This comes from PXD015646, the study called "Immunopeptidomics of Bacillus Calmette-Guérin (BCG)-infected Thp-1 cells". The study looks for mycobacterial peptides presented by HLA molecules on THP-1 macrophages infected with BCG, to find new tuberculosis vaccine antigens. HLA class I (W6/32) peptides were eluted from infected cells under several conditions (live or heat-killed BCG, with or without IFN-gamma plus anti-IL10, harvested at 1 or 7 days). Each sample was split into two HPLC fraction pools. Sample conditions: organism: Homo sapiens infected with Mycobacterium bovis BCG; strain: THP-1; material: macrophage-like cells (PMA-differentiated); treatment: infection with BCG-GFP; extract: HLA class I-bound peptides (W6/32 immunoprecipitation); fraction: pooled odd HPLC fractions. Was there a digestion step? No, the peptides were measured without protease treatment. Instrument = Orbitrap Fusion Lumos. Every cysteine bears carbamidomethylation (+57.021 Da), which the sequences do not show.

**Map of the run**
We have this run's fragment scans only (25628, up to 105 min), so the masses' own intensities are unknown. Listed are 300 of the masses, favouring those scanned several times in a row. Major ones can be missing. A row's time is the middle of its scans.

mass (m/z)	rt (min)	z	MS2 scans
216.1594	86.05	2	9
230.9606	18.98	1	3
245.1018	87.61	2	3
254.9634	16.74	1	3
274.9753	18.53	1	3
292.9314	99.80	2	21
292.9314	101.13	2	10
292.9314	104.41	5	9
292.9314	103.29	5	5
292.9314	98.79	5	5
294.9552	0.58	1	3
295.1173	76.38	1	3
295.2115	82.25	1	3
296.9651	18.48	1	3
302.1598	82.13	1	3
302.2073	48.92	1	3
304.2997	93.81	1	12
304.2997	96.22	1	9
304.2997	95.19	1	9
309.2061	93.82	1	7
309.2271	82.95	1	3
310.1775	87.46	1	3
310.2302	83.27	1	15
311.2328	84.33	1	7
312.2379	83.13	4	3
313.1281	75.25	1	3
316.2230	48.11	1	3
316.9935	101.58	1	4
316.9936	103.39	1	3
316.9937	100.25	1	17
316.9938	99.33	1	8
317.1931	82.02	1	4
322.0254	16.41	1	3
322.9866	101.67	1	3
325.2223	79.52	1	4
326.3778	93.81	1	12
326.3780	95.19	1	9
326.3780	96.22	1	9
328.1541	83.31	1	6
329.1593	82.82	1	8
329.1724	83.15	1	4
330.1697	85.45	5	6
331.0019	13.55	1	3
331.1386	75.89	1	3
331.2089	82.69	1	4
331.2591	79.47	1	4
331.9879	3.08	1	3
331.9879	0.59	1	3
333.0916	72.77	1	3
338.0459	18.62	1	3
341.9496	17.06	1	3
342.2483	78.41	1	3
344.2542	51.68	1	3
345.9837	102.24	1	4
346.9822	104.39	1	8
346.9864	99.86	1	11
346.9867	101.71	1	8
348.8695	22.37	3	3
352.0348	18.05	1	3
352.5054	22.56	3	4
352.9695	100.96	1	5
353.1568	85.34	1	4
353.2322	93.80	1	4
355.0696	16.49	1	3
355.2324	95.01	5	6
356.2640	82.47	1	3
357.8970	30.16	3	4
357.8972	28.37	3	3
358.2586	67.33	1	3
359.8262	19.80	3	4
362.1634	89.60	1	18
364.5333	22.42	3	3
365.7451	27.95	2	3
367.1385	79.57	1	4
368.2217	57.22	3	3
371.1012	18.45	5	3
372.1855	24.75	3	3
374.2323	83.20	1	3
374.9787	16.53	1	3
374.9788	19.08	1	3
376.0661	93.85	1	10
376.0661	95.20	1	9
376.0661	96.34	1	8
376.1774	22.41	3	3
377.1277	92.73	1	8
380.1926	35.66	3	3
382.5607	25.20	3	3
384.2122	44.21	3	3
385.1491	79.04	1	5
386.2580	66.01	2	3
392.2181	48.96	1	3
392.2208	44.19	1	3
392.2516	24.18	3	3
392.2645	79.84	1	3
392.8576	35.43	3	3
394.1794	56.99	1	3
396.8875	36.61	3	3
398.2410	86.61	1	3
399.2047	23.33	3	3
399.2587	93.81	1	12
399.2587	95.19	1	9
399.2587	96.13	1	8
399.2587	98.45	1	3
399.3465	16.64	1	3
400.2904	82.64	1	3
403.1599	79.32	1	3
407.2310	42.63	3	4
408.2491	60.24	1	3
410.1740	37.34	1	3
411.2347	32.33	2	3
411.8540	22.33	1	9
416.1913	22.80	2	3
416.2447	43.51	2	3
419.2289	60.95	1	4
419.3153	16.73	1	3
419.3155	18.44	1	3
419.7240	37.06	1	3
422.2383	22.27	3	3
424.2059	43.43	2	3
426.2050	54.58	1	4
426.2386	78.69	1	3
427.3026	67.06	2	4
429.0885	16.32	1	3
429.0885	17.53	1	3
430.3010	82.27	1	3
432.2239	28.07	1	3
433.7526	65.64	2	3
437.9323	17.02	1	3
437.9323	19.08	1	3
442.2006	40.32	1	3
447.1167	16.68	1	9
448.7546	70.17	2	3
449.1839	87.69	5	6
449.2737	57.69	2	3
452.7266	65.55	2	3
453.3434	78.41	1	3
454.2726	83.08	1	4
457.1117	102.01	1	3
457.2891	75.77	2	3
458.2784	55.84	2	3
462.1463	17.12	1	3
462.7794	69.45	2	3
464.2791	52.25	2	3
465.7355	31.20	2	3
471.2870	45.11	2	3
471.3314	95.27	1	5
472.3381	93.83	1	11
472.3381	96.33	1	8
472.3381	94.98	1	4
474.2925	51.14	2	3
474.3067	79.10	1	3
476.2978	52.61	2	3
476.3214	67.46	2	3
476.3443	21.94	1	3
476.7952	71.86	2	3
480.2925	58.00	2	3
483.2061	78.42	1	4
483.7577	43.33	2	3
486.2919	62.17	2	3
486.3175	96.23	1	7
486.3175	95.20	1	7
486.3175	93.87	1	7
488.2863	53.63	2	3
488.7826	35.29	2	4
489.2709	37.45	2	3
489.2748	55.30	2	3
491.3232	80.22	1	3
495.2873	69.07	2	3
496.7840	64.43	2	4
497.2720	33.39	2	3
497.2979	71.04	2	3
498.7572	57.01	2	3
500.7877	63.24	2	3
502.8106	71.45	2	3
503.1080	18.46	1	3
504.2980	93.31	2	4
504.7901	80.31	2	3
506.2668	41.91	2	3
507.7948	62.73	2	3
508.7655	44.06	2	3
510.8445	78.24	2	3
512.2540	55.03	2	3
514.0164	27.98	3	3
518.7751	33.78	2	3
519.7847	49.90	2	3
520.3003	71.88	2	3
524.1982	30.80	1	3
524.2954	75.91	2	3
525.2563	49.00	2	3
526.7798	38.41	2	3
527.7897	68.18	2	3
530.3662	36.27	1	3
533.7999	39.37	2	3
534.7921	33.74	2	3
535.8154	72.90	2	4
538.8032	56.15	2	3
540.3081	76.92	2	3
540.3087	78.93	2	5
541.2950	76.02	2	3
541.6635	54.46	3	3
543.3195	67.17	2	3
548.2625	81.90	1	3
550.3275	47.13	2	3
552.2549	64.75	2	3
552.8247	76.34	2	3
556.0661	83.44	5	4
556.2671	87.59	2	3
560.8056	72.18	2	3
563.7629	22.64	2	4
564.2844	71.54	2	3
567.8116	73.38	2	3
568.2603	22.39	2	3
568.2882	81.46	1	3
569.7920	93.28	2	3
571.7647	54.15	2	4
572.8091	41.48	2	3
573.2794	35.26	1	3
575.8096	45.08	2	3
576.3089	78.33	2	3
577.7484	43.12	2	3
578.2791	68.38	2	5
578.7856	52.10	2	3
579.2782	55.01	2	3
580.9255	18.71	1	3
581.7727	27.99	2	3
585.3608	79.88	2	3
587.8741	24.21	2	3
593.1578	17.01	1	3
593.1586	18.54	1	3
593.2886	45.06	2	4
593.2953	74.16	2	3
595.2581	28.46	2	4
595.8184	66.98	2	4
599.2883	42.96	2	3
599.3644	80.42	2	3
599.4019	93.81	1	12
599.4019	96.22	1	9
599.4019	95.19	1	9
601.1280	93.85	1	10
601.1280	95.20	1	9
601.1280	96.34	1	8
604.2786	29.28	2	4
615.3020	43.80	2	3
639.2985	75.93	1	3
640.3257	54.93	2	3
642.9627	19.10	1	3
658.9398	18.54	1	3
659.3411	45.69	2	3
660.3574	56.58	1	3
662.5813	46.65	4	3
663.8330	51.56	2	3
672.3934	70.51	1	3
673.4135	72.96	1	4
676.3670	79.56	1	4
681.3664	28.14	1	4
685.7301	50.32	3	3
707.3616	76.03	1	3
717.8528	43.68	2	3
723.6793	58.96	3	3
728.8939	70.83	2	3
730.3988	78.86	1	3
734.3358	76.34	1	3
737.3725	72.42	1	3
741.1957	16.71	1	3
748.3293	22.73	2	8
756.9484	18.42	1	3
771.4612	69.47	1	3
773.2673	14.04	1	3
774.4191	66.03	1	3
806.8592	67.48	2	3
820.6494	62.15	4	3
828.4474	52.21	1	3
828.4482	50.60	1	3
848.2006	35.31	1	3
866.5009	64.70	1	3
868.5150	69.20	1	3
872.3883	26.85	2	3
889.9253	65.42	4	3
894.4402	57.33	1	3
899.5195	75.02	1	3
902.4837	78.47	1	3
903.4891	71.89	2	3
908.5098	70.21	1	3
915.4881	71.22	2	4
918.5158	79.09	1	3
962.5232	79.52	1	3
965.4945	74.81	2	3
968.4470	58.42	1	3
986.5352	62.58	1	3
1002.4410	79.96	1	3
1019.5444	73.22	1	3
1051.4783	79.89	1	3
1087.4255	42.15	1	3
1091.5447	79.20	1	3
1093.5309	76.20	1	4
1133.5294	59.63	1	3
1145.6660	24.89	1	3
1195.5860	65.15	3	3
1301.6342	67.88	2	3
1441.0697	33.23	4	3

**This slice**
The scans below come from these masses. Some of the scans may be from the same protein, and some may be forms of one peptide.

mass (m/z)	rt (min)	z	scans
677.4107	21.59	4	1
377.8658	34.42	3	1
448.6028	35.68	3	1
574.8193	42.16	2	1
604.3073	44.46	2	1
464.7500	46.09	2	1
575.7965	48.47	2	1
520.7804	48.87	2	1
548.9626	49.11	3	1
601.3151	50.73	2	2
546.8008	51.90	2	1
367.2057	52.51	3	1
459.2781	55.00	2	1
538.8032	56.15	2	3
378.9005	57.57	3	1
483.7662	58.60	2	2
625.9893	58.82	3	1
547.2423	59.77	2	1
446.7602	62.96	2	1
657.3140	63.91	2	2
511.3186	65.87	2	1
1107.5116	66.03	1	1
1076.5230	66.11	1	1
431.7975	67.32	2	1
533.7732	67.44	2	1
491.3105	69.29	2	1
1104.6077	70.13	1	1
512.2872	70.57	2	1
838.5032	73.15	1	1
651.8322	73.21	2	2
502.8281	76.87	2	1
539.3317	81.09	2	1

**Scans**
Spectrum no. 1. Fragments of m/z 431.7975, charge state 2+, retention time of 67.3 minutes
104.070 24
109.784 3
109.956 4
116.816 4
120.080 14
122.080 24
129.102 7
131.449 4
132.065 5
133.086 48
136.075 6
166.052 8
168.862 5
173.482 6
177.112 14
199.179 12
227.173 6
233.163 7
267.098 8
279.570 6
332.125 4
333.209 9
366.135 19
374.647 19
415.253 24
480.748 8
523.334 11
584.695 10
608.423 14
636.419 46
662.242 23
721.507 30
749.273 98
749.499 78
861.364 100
Candidates, best first: no reliable match

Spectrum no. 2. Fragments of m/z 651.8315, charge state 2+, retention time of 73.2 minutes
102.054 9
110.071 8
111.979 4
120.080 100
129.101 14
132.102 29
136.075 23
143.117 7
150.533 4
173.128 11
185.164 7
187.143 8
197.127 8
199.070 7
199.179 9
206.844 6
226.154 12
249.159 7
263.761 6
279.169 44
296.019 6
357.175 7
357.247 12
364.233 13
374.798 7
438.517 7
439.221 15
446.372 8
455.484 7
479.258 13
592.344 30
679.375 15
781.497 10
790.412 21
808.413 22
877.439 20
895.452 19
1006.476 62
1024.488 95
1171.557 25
Candidates, best first:
  LLHDISESEFL	99%
Ion assignments:
120.080,immonium F
1024.488,b9
1006.476,b9-H2O
279.169,y2
592.344,b5
132.102,y1
1171.557,b10
808.413,b7
790.412,b7-H2O
877.439,b8-H2O
895.452,b8
439.221,b8-H2O^2
679.375,b6
479.258,b4
364.233,b3
102.054,immonium E
199.179,a2
110.071,immonium H

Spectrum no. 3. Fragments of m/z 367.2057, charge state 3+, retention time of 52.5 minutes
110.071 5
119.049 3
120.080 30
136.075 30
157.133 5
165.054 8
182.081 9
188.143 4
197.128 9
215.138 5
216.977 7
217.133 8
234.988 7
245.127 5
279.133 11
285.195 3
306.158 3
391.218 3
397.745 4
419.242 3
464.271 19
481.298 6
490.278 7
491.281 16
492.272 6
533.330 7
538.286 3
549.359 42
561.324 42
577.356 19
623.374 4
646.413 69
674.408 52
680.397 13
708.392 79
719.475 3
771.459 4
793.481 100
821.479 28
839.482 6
Candidates, best first:
  FPHRLGLPY	99%
Ion assignments:
793.481,a7
708.392,b6
674.408,int(PHRLGL)
561.324,int(PHRLG)
120.080,immonium F
136.075,immonium Y
821.479,b7
464.271,int(HRLG)
680.397,a6
279.133,y2
182.081,y1
217.133,a2
245.127,b2
110.071,immonium H
391.218,int(PHR)
538.286,b4

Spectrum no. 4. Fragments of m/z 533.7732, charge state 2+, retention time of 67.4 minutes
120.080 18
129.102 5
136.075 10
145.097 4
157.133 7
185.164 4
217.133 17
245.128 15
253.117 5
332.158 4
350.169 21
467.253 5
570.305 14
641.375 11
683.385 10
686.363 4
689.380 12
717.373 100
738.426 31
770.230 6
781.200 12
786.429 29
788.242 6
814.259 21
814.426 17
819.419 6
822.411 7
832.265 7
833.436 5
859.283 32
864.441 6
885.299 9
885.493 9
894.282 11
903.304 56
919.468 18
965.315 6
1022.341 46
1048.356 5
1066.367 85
Candidates, best first:
  FPKVGGMPFS	90%
Ion assignments:
717.373,b7
786.429,a8
350.169,y3
120.080,immonium F
919.468,y9
814.426,b8
217.133,a2
245.128,b2
570.305,int(PKVGGM)
689.380,a7
822.411,y8
253.117,y2
332.158,y3-H2O

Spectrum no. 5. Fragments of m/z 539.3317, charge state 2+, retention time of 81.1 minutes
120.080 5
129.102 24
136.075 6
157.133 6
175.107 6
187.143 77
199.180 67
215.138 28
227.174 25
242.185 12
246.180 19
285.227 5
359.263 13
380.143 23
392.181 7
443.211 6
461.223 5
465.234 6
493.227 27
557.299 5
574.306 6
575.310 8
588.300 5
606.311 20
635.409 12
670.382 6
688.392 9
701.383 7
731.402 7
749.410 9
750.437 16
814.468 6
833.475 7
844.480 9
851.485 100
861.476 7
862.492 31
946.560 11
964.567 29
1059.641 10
Candidates, best first:
  LLTDYILKV	99%
Ion assignments:
851.485,y7
187.143,int(LT-CO)
199.180,a2
964.567,y8
215.138,int(LT)
493.227,int(LTDY)
227.174,b2
380.143,int(TDY)
606.311,b5
246.180,y2
750.437,y6
359.263,y3
635.409,y5
242.185,int(LK)
946.560,y8-H2O
833.475,y7-H2O
701.383,b6-H2O
392.181,int(DYI)
814.468,b7-H2O
136.075,immonium Y
588.300,b5-H2O

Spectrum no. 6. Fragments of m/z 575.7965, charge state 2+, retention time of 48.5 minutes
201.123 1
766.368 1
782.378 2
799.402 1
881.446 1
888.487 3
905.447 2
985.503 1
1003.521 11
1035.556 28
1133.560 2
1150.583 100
Candidates, best first:
  DLREERVSF	99%
Ion assignments:
1150.583,precursor
1035.556,y8
905.447,y7-NH3
782.378,b6-NH3
881.446,b7-NH3
766.368,y6
799.402,b6
985.503,b8
201.123,a2

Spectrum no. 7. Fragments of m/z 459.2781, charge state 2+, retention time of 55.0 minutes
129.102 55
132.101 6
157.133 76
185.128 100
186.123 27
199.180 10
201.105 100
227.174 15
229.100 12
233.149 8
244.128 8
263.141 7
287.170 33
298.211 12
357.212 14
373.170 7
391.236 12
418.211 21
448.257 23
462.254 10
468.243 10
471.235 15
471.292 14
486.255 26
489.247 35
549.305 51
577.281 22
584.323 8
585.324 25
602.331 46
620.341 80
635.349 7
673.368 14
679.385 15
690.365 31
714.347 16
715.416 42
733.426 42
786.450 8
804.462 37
Candidates, best first:
  IAIATGKML	99%
Ion assignments:
185.128,b2
620.341,y6
157.133,a2
549.305,y5
602.331,y6-H2O
733.426,y7
715.416,y7-H2O
804.462,y8
287.170,int(TGK)
186.123,int(GK)
448.257,y4
418.211,int(TGKM)
357.212,int(AIAT)
391.236,y3
298.211,b3
786.450,b8
263.141,y2
132.101,y1

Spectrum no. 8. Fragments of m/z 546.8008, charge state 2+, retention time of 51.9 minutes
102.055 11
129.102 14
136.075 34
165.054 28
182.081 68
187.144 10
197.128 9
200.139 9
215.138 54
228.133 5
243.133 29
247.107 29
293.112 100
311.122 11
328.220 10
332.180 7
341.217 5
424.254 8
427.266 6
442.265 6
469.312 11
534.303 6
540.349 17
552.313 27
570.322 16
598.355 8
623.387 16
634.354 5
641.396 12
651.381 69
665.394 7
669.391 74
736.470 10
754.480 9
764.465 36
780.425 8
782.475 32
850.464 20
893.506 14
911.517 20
Candidates, best first:
  ELAKQVIEY	99%
Ion assignments:
293.112,y2-H2O
669.391,b6
651.381,b6-H2O
182.081,y1
215.138,a2
764.465,b7-H2O
136.075,immonium Y
782.475,b7
243.133,b2
552.313,b5-H2O
911.517,b8
850.464,y7
570.322,b5
893.506,b8-H2O
641.396,a6
102.055,a1
311.122,y2
469.312,int(KQVI)
754.480,a7
200.139,int(AK)
424.254,b4-H2O
427.266,int(AKQV)
442.265,b4
341.217,int(QVI)
228.133,int(QV)

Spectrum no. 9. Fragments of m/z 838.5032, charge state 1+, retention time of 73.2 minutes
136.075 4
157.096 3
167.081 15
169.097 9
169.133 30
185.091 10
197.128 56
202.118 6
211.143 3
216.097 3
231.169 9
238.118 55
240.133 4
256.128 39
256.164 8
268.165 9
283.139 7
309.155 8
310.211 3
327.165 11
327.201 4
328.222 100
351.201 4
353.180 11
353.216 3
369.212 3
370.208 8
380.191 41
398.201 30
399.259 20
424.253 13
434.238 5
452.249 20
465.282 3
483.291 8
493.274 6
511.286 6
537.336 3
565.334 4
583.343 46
Candidates, best first:
  AAIPSAPVL	60%
  VGVPSAPVL	40%
The fragments do not clearly separate these candidates.
Ion assignments (top candidate):
328.222,y3
238.118,int(PSA-H2O)
583.343,y6
256.128,int(PSA)
452.249,int(PSAPV)
399.259,y4
353.180,int(PSAP)
268.165,int(APV)
231.169,y2
256.164,b3
483.291,a6
493.274,b6-H2O
511.286,b6
565.334,y6-H2O
353.216,b4
310.211,y3-H2O
369.212,int(AIPS)

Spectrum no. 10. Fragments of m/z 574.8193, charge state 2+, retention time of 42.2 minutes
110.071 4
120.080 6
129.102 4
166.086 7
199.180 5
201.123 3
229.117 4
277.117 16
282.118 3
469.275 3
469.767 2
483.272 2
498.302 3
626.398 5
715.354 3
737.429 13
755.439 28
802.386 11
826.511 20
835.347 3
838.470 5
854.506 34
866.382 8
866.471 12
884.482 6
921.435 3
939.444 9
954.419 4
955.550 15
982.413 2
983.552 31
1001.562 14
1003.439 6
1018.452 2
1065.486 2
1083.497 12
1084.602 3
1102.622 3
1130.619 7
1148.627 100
Candidates, best first:
  LIRDKEVEF	99%
Ion assignments:
1148.627,precursor
854.506,b7
983.552,b8
755.439,b6
826.511,a7
277.117,y2-H2O
955.550,a8
737.429,b6-H2O
166.086,y1
120.080,immonium F
199.180,a2
626.398,b5
498.302,b4
483.272,b8-H2O^2
Apparently also in the isolation window: GSHSM(ox)RYFF/2 at m/z 574.25, with b3 282.118, b7 835.347, y6 866.382, b8 982.413, y7 1003.439

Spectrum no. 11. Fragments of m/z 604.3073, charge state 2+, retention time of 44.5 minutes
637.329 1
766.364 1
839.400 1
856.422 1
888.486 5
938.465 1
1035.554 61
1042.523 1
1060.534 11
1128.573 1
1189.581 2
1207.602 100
Against scan 6, the neutral mass is about 57.02 Da heavier. The peaks in common include scan 6's y6 and y8. Moved by the same mass: scan 6's b6 to 856.422 (b7 here), b8 to 1042.523 (b9 here).
Candidates, best first:
  GDLREERVSF	99%
Ion assignments:
1207.602,precursor
1035.554,y8
839.400,b7-NH3
856.422,b7
766.364,y6
938.465,b8-NH3
1042.523,b9
637.329,y5

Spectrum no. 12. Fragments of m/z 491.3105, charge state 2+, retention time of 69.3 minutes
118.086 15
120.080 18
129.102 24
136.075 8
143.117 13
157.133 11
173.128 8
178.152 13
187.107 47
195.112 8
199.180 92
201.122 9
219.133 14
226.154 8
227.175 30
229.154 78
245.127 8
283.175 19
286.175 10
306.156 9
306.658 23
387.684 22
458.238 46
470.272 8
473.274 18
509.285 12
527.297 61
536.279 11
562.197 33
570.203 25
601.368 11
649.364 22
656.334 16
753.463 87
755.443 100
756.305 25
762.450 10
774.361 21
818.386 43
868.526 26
Candidates, best first:
  LLGPKPFPL	99%
Ion assignments:
755.443,y7
199.180,a2
753.463,b7
229.154,y2
227.175,b2
868.526,y8
283.175,int(GPK)
473.274,y4
120.080,immonium F
601.368,y5
226.154,int(PK)
245.127,int(PF)
470.272,int(PKPF)

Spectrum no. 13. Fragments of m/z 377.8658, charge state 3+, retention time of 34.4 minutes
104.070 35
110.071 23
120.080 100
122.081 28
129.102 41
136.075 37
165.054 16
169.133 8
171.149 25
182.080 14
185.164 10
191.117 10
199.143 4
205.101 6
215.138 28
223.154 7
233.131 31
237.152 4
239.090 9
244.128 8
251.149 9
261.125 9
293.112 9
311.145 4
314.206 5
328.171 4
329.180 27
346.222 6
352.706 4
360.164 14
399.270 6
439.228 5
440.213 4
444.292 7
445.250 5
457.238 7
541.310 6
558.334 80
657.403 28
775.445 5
Candidates, best first:
  FAKQEKAFY	90%
Ion assignments:
120.080,immonium F
136.075,immonium Y
329.180,int(EKA)
182.080,y1
191.117,a2
457.238,y7^2

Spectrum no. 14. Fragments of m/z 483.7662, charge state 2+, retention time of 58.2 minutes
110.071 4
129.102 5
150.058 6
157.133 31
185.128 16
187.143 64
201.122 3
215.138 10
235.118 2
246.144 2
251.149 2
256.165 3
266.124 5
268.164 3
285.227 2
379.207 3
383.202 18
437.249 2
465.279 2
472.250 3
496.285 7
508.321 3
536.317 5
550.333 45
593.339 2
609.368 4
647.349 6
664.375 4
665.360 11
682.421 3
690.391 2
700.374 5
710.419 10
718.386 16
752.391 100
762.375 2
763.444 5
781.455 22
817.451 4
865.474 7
Candidates, best first:
  TLSDLRVY	99%
Ion assignments:
752.391,y6
187.143,a2
550.333,y4
665.360,y5
215.138,b2
865.474,y7
647.349,y5-H2O
201.122,int(LS)
472.250,int(SDLR)
437.249,y3
Apparently also in the isolation window: ALATLIHQV/2 at m/z 483.29, with b2 185.128, y2 246.144, b3 256.165, y3 383.202, y4 496.285, y5 609.368, y6 710.419, y7 781.455

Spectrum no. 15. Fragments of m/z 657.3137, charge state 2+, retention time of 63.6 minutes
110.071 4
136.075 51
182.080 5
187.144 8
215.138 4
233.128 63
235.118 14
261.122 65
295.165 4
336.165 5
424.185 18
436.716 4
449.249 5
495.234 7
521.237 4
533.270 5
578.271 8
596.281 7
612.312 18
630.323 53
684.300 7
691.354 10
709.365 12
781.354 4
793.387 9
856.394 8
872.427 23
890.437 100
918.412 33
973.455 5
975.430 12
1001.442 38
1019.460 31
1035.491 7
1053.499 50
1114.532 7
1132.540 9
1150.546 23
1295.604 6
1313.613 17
Candidates, best first:
  YPYPYPHTLY	99%
Ion assignments:
890.437,y7
261.122,b2
233.128,a2
630.323,y5
136.075,immonium Y
1053.499,y8
1001.442,b8-H2O
918.412,b7
1019.460,b8
872.427,y7-H2O
1150.546,y9
612.312,y5-H2O
424.185,b3
1313.613,precursor
235.118,int(PH)
709.365,int(PYPHTL)
1132.540,b9
793.387,y6
187.144,int(TL-CO)
495.234,int(PYPH)
596.281,int(PYPHT)
684.300,b5
1035.491,y8-H2O
1114.532,b9-H2O
449.249,int(PHTL)
182.080,y1
336.165,int(PHT)
533.270,y4
295.165,y2
110.071,immonium H
436.716,y7-H2O^2
215.138,int(TL)
781.354,b6
521.237,b4

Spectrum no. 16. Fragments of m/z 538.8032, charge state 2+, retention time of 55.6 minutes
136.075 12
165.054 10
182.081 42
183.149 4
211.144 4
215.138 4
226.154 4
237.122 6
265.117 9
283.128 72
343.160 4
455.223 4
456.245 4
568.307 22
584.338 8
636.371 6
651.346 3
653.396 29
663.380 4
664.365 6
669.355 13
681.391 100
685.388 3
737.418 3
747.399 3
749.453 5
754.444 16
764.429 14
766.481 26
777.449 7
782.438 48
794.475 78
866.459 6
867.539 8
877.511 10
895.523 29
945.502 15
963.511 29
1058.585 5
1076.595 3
Candidates, best first:
  LPKNDLITY	99%
Ion assignments:
681.391,b6
794.475,b7
283.128,y2
182.081,y1
653.396,a6
895.523,b8
963.511,y8
766.481,a7
568.307,b5
945.502,y8-H2O
136.075,immonium Y
877.511,b8-H2O
265.117,y2-H2O
777.449,b7-NH3
664.365,b6-NH3
866.459,y7
226.154,int(PK)
215.138,int(IT)
343.160,int(NDL)
456.245,int(NDLI)
663.380,b6-H2O
455.223,int(PKND)
183.149,a2
211.144,b2
1076.595,precursor

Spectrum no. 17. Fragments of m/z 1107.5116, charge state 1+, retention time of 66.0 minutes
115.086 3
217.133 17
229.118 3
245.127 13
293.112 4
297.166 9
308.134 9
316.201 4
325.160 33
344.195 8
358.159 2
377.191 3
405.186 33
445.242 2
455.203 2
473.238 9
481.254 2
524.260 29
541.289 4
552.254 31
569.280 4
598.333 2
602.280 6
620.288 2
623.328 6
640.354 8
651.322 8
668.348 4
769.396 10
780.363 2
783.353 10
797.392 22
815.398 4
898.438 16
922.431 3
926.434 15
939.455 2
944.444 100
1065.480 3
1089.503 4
Candidates, best first:
  (pyro)-QGRPFVEEY	99%
Ion assignments:
405.186,b4-NH3
325.160,b3
552.254,b5-NH3
797.392,b7
898.438,a8
926.434,b8
783.353,y6
769.396,a7
297.166,a3
473.238,int(PFVE)
651.322,b6-NH3
640.354,a6
344.195,int(PFV)
602.280,int(PFVEE)
293.112,y2-H2O
569.280,b5
1089.503,precursor-H2O
541.289,a5
668.348,b6
922.431,y7-NH3
939.455,y7
780.363,b7-NH3
358.159,int(VEE)

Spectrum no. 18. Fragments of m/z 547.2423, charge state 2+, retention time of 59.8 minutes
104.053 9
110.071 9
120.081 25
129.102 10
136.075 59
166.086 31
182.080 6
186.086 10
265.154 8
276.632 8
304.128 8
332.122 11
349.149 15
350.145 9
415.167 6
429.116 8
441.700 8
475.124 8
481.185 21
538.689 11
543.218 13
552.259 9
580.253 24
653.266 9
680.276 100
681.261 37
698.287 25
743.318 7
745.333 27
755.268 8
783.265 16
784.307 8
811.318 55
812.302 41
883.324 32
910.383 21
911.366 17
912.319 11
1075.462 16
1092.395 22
Candidates, best first:
  QGYPDHMVF	99%
Ion assignments:
680.276,b6-H2O
136.075,immonium Y
811.318,b7-H2O
812.302,b7-NH3
681.261,b6-NH3
166.086,y1
745.333,y6
698.287,b6
120.081,immonium F
580.253,int(PDHMV)
481.185,int(PDHM)
910.383,b8-H2O
911.366,b8-NH3
349.149,b3
543.218,b5-H2O
332.122,b3-NH3
186.086,b2
110.071,immonium H
350.145,int(PDH)
104.053,immonium M
265.154,y2
415.167,b7^2

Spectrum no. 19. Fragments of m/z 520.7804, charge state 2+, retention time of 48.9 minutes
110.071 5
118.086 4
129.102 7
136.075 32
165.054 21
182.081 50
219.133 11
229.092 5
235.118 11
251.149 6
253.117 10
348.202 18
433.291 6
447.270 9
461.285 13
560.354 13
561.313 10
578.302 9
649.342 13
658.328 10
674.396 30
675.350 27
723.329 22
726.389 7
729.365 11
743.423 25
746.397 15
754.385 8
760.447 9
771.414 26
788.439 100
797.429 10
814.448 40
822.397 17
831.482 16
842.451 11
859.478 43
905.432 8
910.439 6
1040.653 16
Candidates, best first:
  IPHIVNNAY	99%
Ion assignments:
788.439,b7
182.081,y1
859.478,b8
136.075,immonium Y
674.396,b6
771.414,b7-NH3
348.202,b3
831.482,a8
560.354,b5
461.285,b4
842.451,b8-NH3
235.118,int(PH)
561.313,int(PHIVN)
253.117,y2
447.270,int(PHIV)
760.447,a7
433.291,a4
251.149,int(HI)
910.439,y8-NH3
229.092,int(NN)
110.071,immonium H

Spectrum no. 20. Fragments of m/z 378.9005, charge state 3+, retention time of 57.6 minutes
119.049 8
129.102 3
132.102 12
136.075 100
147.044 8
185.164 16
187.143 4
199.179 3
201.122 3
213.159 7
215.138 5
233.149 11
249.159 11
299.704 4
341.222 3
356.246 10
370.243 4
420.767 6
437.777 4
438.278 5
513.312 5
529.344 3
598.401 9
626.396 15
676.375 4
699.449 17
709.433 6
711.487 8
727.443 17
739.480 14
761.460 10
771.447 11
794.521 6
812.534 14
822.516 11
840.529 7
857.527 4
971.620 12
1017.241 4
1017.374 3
Candidates, best first:
  YLDRKLLTL	98%
Ion assignments:
136.075,immonium Y
132.102,y1
971.620,y8
249.159,a2
771.447,b6-H2O
233.149,y2
840.529,y7-H2O
420.767,y7-H2O^2
513.312,int(LDRK)
215.138,y2-H2O
676.375,b5

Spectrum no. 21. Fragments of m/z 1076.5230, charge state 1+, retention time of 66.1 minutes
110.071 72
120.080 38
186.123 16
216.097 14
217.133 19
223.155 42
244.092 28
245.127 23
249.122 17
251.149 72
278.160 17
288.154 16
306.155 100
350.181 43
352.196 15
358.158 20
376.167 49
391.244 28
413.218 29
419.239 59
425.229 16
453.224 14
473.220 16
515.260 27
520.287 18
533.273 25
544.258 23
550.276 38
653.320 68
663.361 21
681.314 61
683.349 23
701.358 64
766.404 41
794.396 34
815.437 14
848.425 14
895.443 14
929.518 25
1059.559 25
Candidates, best first:
  MPFPAHLTY	99%
Ion assignments:
306.155,int(PAH)
110.071,immonium H
653.320,a6
701.358,y6
681.314,b6
419.239,int(PAHL)
376.167,b3
766.404,a7
550.276,int(PFPAH)
120.080,immonium F
794.396,b7
413.218,int(PFPA)
515.260,y4-H2O
533.273,y4
544.258,b5
683.349,y6-H2O
663.361,int(PFPAHL)
520.287,int(PAHLT)
473.220,b4
352.196,int(HLT)
895.443,b8
453.224,int(FPAH)
848.425,y7

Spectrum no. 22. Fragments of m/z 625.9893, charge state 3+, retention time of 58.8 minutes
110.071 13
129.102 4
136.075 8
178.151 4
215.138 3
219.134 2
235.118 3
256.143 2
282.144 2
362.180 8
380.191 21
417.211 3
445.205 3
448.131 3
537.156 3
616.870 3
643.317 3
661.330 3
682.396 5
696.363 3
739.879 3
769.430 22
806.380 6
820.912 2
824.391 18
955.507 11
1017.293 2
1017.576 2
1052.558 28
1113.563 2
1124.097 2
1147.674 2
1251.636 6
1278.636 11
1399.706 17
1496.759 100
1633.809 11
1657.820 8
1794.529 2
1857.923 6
Candidates, best first:
  ELHPPSYPWSHRGLLS	99%
Ion assignments:
1496.759,y13
1052.558,y9
769.430,y7
380.191,b3
824.391,b7
1399.706,y12
110.071,immonium H
1633.809,y14
955.507,y8
362.180,b3-H2O
1657.820,b14
136.075,immonium Y
806.380,b7-H2O
682.396,y6
643.317,b6-H2O
739.879,y13-H2O^2
445.205,int(PPSY)
215.138,a2
235.118,int(HP)
661.330,b6
282.144,int(PPS)
219.134,y2

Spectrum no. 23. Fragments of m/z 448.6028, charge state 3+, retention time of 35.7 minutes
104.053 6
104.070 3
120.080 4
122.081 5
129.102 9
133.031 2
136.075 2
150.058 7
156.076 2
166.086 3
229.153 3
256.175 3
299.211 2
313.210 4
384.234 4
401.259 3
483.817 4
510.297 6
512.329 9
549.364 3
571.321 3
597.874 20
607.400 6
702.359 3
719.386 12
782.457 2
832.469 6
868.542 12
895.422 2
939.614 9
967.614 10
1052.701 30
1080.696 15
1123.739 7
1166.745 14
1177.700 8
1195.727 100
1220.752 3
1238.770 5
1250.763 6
Candidates, best first:
  RVQKLSRVINM	99%
Ion assignments:
1052.701,a9
597.874,b10^2
1080.696,b9
868.542,b7
719.386,y6
967.614,b8
939.614,a8
512.329,b4
150.058,y1
607.400,b5-H2O
832.469,y7
104.053,immonium M
384.234,b3
120.080,b2-NH3^2
313.210,b5^2
256.175,b2
702.359,y6-NH3

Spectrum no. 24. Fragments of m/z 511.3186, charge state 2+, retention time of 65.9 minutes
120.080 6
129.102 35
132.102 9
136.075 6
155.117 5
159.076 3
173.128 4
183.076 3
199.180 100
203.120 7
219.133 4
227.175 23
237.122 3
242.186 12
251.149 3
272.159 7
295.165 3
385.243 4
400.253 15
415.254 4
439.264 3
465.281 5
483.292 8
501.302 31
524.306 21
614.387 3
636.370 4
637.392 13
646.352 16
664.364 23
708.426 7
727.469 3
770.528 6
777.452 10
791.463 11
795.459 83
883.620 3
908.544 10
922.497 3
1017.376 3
Candidates, best first:
  IISALKTYL	99%
Ion assignments:
199.180,a2
795.459,y7
227.175,b2
524.306,y4
400.253,int(SALK)
637.392,y5
242.186,int(LK)
908.544,y8
777.452,y7-H2O
132.102,y1
272.159,int(ISA)
708.426,y6
136.075,immonium Y
385.243,b4
295.165,y2
727.469,b7
159.076,int(SA)

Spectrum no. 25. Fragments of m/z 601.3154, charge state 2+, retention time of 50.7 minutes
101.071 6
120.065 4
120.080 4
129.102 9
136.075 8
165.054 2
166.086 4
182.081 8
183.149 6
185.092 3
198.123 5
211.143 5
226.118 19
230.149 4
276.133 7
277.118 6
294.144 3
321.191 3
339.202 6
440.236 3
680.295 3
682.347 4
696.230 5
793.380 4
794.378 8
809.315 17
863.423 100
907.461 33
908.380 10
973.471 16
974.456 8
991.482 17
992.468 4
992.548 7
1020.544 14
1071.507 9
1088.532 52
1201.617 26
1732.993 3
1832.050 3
Candidates, best first:
  LPQPERDAIY	99%
Ion assignments:
863.423,y7
1088.532,y9
907.461,b8
1201.617,precursor
226.118,int(PQ)
991.482,y8
973.471,y8-H2O
1020.544,b9
1071.507,y9-NH3
182.081,y1
974.456,y8-NH3
136.075,immonium Y
992.548,a9
101.071,immonium Q
183.149,a2
339.202,b3
211.143,b2
198.123,int(PQ-CO)
682.347,int(PERDAI)
321.191,b3-H2O

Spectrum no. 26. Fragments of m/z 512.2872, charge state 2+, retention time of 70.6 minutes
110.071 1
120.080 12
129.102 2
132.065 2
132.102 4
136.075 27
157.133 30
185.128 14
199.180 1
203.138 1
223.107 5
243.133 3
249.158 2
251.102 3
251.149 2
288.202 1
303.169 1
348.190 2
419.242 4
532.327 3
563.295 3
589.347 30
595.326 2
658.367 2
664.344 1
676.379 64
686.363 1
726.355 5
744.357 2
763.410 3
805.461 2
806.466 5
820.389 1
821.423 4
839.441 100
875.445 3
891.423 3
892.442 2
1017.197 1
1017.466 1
Candidates, best first:
  ALYSGLMRL	99%
Ion assignments:
839.441,y7
676.379,y6
589.347,y5
157.133,a2
136.075,immonium Y
185.128,b2
223.107,int(YS-CO)
821.423,y7-H2O
132.102,y1
419.242,y3
251.102,int(YS)
532.327,y4
875.445,b8-NH3
348.190,b3
658.367,y6-H2O
288.202,y2

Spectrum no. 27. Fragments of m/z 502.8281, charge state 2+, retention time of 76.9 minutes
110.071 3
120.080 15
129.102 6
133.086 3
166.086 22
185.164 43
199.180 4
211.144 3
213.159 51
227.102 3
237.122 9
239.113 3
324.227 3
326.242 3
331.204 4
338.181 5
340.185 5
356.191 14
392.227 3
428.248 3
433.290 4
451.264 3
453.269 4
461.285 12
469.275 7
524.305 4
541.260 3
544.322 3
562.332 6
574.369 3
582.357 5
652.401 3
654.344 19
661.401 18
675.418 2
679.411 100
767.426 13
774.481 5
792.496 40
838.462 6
Candidates, best first:
  VIIPLLHTV	99%
Ion assignments:
679.411,y6
213.159,b2
185.164,a2
792.496,y7
661.401,y6-H2O
356.191,y3
461.285,int(PLLH)
469.275,y4
562.332,int(PLLHT)
774.481,y7-H2O
338.181,y3-H2O
582.357,y5
331.204,y6-H2O^2
451.264,y4-H2O
110.071,immonium H
326.242,b3
324.227,int(IIP)
239.113,int(HT)
211.144,int(IP)

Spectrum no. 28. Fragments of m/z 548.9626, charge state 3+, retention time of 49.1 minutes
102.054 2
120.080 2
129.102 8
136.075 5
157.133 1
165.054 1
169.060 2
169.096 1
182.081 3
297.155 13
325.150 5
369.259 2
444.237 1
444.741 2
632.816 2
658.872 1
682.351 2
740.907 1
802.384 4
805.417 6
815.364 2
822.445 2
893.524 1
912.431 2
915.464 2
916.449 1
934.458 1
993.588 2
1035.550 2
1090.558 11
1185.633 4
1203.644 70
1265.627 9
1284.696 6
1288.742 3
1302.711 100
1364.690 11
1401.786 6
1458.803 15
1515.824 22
Candidates, best first:
  EGGVVLREPQRIYE	99%
Ion assignments:
1302.711,y10
1203.644,y9
1515.824,y13
1458.803,y12
1090.558,y8
1284.696,y10-H2O
805.417,y6
1401.786,y11
325.150,b4-H2O
136.075,immonium Y
1185.633,y9-H2O
169.060,b2-H2O
822.445,b8-H2O
102.054,a1
369.259,int(VLR)
916.449,y7-H2O
658.872,b12-H2O^2
934.458,y7

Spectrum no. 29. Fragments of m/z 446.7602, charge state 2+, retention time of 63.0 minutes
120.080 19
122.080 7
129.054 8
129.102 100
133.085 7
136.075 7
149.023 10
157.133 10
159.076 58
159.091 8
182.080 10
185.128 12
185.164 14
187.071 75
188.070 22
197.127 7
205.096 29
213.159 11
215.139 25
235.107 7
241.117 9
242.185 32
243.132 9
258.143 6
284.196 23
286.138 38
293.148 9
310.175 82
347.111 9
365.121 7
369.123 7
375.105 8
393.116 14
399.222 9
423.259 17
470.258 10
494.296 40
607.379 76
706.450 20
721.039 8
Candidates, best first:
  DAVLAIKY	99%
Ion assignments:
310.175,y2
607.379,y5
187.071,b2
159.076,a2
494.296,y4
286.138,b3
242.185,int(IK)
284.196,int(AVL)
706.450,y6
423.259,y3
185.164,int(VL-CO)
185.128,int(LA)
213.159,int(VL)
182.080,y1
157.133,int(LA-CO)
470.258,b5
399.222,b4
293.148,y2-NH3
136.075,immonium Y
258.143,a3

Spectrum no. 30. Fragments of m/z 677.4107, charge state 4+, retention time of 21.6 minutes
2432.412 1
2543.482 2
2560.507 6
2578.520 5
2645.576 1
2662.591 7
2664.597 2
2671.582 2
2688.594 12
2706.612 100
Candidates, best first:
  LRVRGQHTKTTGRRGRTVGVSKKK	60%
  something else	40%
Ion assignments:
2706.612,precursor
2560.507,b23
2543.482,b23-NH3
2432.412,b22

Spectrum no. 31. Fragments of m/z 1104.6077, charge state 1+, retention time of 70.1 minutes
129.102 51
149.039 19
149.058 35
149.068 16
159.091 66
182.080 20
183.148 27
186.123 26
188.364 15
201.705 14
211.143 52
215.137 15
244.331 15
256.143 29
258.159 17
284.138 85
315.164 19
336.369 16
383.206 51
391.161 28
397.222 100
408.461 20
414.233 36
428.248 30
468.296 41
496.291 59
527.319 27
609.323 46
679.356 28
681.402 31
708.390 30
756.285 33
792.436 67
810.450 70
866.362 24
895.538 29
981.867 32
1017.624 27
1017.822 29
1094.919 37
Candidates, best first:
  LPWVGKELY	99%
Ion assignments:
397.222,b3
284.138,int(PW)
810.450,b7
792.436,b7-H2O
159.091,immonium W
496.291,b4
211.143,b2
383.206,int(PWV)
609.323,y5
468.296,a4
414.233,int(VGKE)
681.402,b6
428.248,int(GKEL)
708.390,y6
256.143,int(PW-CO)
183.148,a2
186.123,int(GK)
182.080,y1
315.164,int(GKE)

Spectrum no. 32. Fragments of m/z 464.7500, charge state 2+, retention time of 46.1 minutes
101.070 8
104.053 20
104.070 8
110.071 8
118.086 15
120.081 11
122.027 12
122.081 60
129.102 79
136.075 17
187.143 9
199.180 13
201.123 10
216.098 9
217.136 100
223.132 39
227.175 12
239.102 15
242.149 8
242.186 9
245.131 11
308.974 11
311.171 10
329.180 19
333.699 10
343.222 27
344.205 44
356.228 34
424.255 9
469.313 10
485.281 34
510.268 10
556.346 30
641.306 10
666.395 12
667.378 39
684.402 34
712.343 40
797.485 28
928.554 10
Candidates, best first:
  TLHSAMAVV	90%
Ion assignments:
712.343,b7
104.053,immonium M
118.086,y1
510.268,b5
641.306,b6
187.143,a2
110.071,immonium H

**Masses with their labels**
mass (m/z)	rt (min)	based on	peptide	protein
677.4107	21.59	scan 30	LRVRGQHTKTTGRRGRTVGVSKKK (uncertain)	RPS18, if the peptide is right
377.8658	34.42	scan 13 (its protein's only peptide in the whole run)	FAKQEKAFY	ANKRD12 (rests on one peptide)
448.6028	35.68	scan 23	RVQKLSRVINM	PSMD6
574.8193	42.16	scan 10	LIRDKEVEF	YLPM1
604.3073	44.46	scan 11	GDLREERVSF	ACSF3
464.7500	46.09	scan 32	TLHSAMAVV	HECTD1
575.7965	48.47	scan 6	DLREERVSF	ACSF3
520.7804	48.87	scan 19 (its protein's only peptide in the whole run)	IPHIVNNAY	SEPSECS (rests on one peptide)
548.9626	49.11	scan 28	EGGVVLREPQRIYE	MRPL18
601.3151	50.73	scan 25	LPQPERDAIY	SATB1
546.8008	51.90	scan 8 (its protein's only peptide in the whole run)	ELAKQVIEY	PSMD8 (rests on one peptide)
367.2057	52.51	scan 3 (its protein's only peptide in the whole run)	FPHRLGLPY	REXO1 (rests on one peptide)
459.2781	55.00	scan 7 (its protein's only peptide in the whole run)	IAIATGKML	CTSH (rests on one peptide)
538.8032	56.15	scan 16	LPKNDLITY	HECTD1
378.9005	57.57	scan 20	YLDRKLLTL	SYK
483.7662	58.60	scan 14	TLSDLRVY	SRXN1
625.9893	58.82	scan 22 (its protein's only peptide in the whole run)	ELHPPSYPWSHRGLLS	CYC1 (rests on one peptide)
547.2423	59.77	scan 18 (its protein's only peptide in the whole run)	QGYPDHMVF	MYO18A (rests on one peptide)
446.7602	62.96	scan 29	DAVLAIKY	TCP1
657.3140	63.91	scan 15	YPYPYPHTLY	MRPL37
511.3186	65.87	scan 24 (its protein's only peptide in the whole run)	IISALKTYL	PTGES2 (rests on one peptide)
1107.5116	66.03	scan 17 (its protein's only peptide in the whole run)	(pyro)-QGRPFVEEY	RABL6 (rests on one peptide)
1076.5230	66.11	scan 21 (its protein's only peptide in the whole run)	MPFPAHLTY	C2CD5 (rests on one peptide)
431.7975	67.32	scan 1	not assigned	-
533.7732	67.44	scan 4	FPKVGGMPFS	ANKRD17
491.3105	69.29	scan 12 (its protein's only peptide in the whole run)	LLGPKPFPL	ORC5 (rests on one peptide)
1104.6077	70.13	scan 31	LPWVGKELY	NCBP1
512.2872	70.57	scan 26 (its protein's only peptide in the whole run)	ALYSGLMRL	CYP2S1 (rests on one peptide)
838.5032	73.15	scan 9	AAIPSAPVL (uncertain)	YLPM1, if the peptide is right
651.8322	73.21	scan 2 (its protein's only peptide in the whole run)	LLHDISESEFL	RHOT1 (rests on one peptide)
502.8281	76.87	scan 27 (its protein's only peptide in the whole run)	VIIPLLHTV	PIK3R6 (rests on one peptide)
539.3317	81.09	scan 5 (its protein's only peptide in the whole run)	LLTDYILKV	FEZ1 (or a close relative) (rests on one peptide)

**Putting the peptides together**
- Scans 6 and 11: 2 peptides of Malonate--CoA ligase ACSF3, mitochondrial (ACSF3, Q4G176, Homo sapiens). These scans cover residues 91-100 of its 576 residues.
- Scans 16 and 32: 2 peptides of E3 ubiquitin-protein ligase HECTD1 (HECTD1, Q9ULT8, Homo sapiens). These scans cover residues 162-170 and 1908-1916 of its 2610 residues.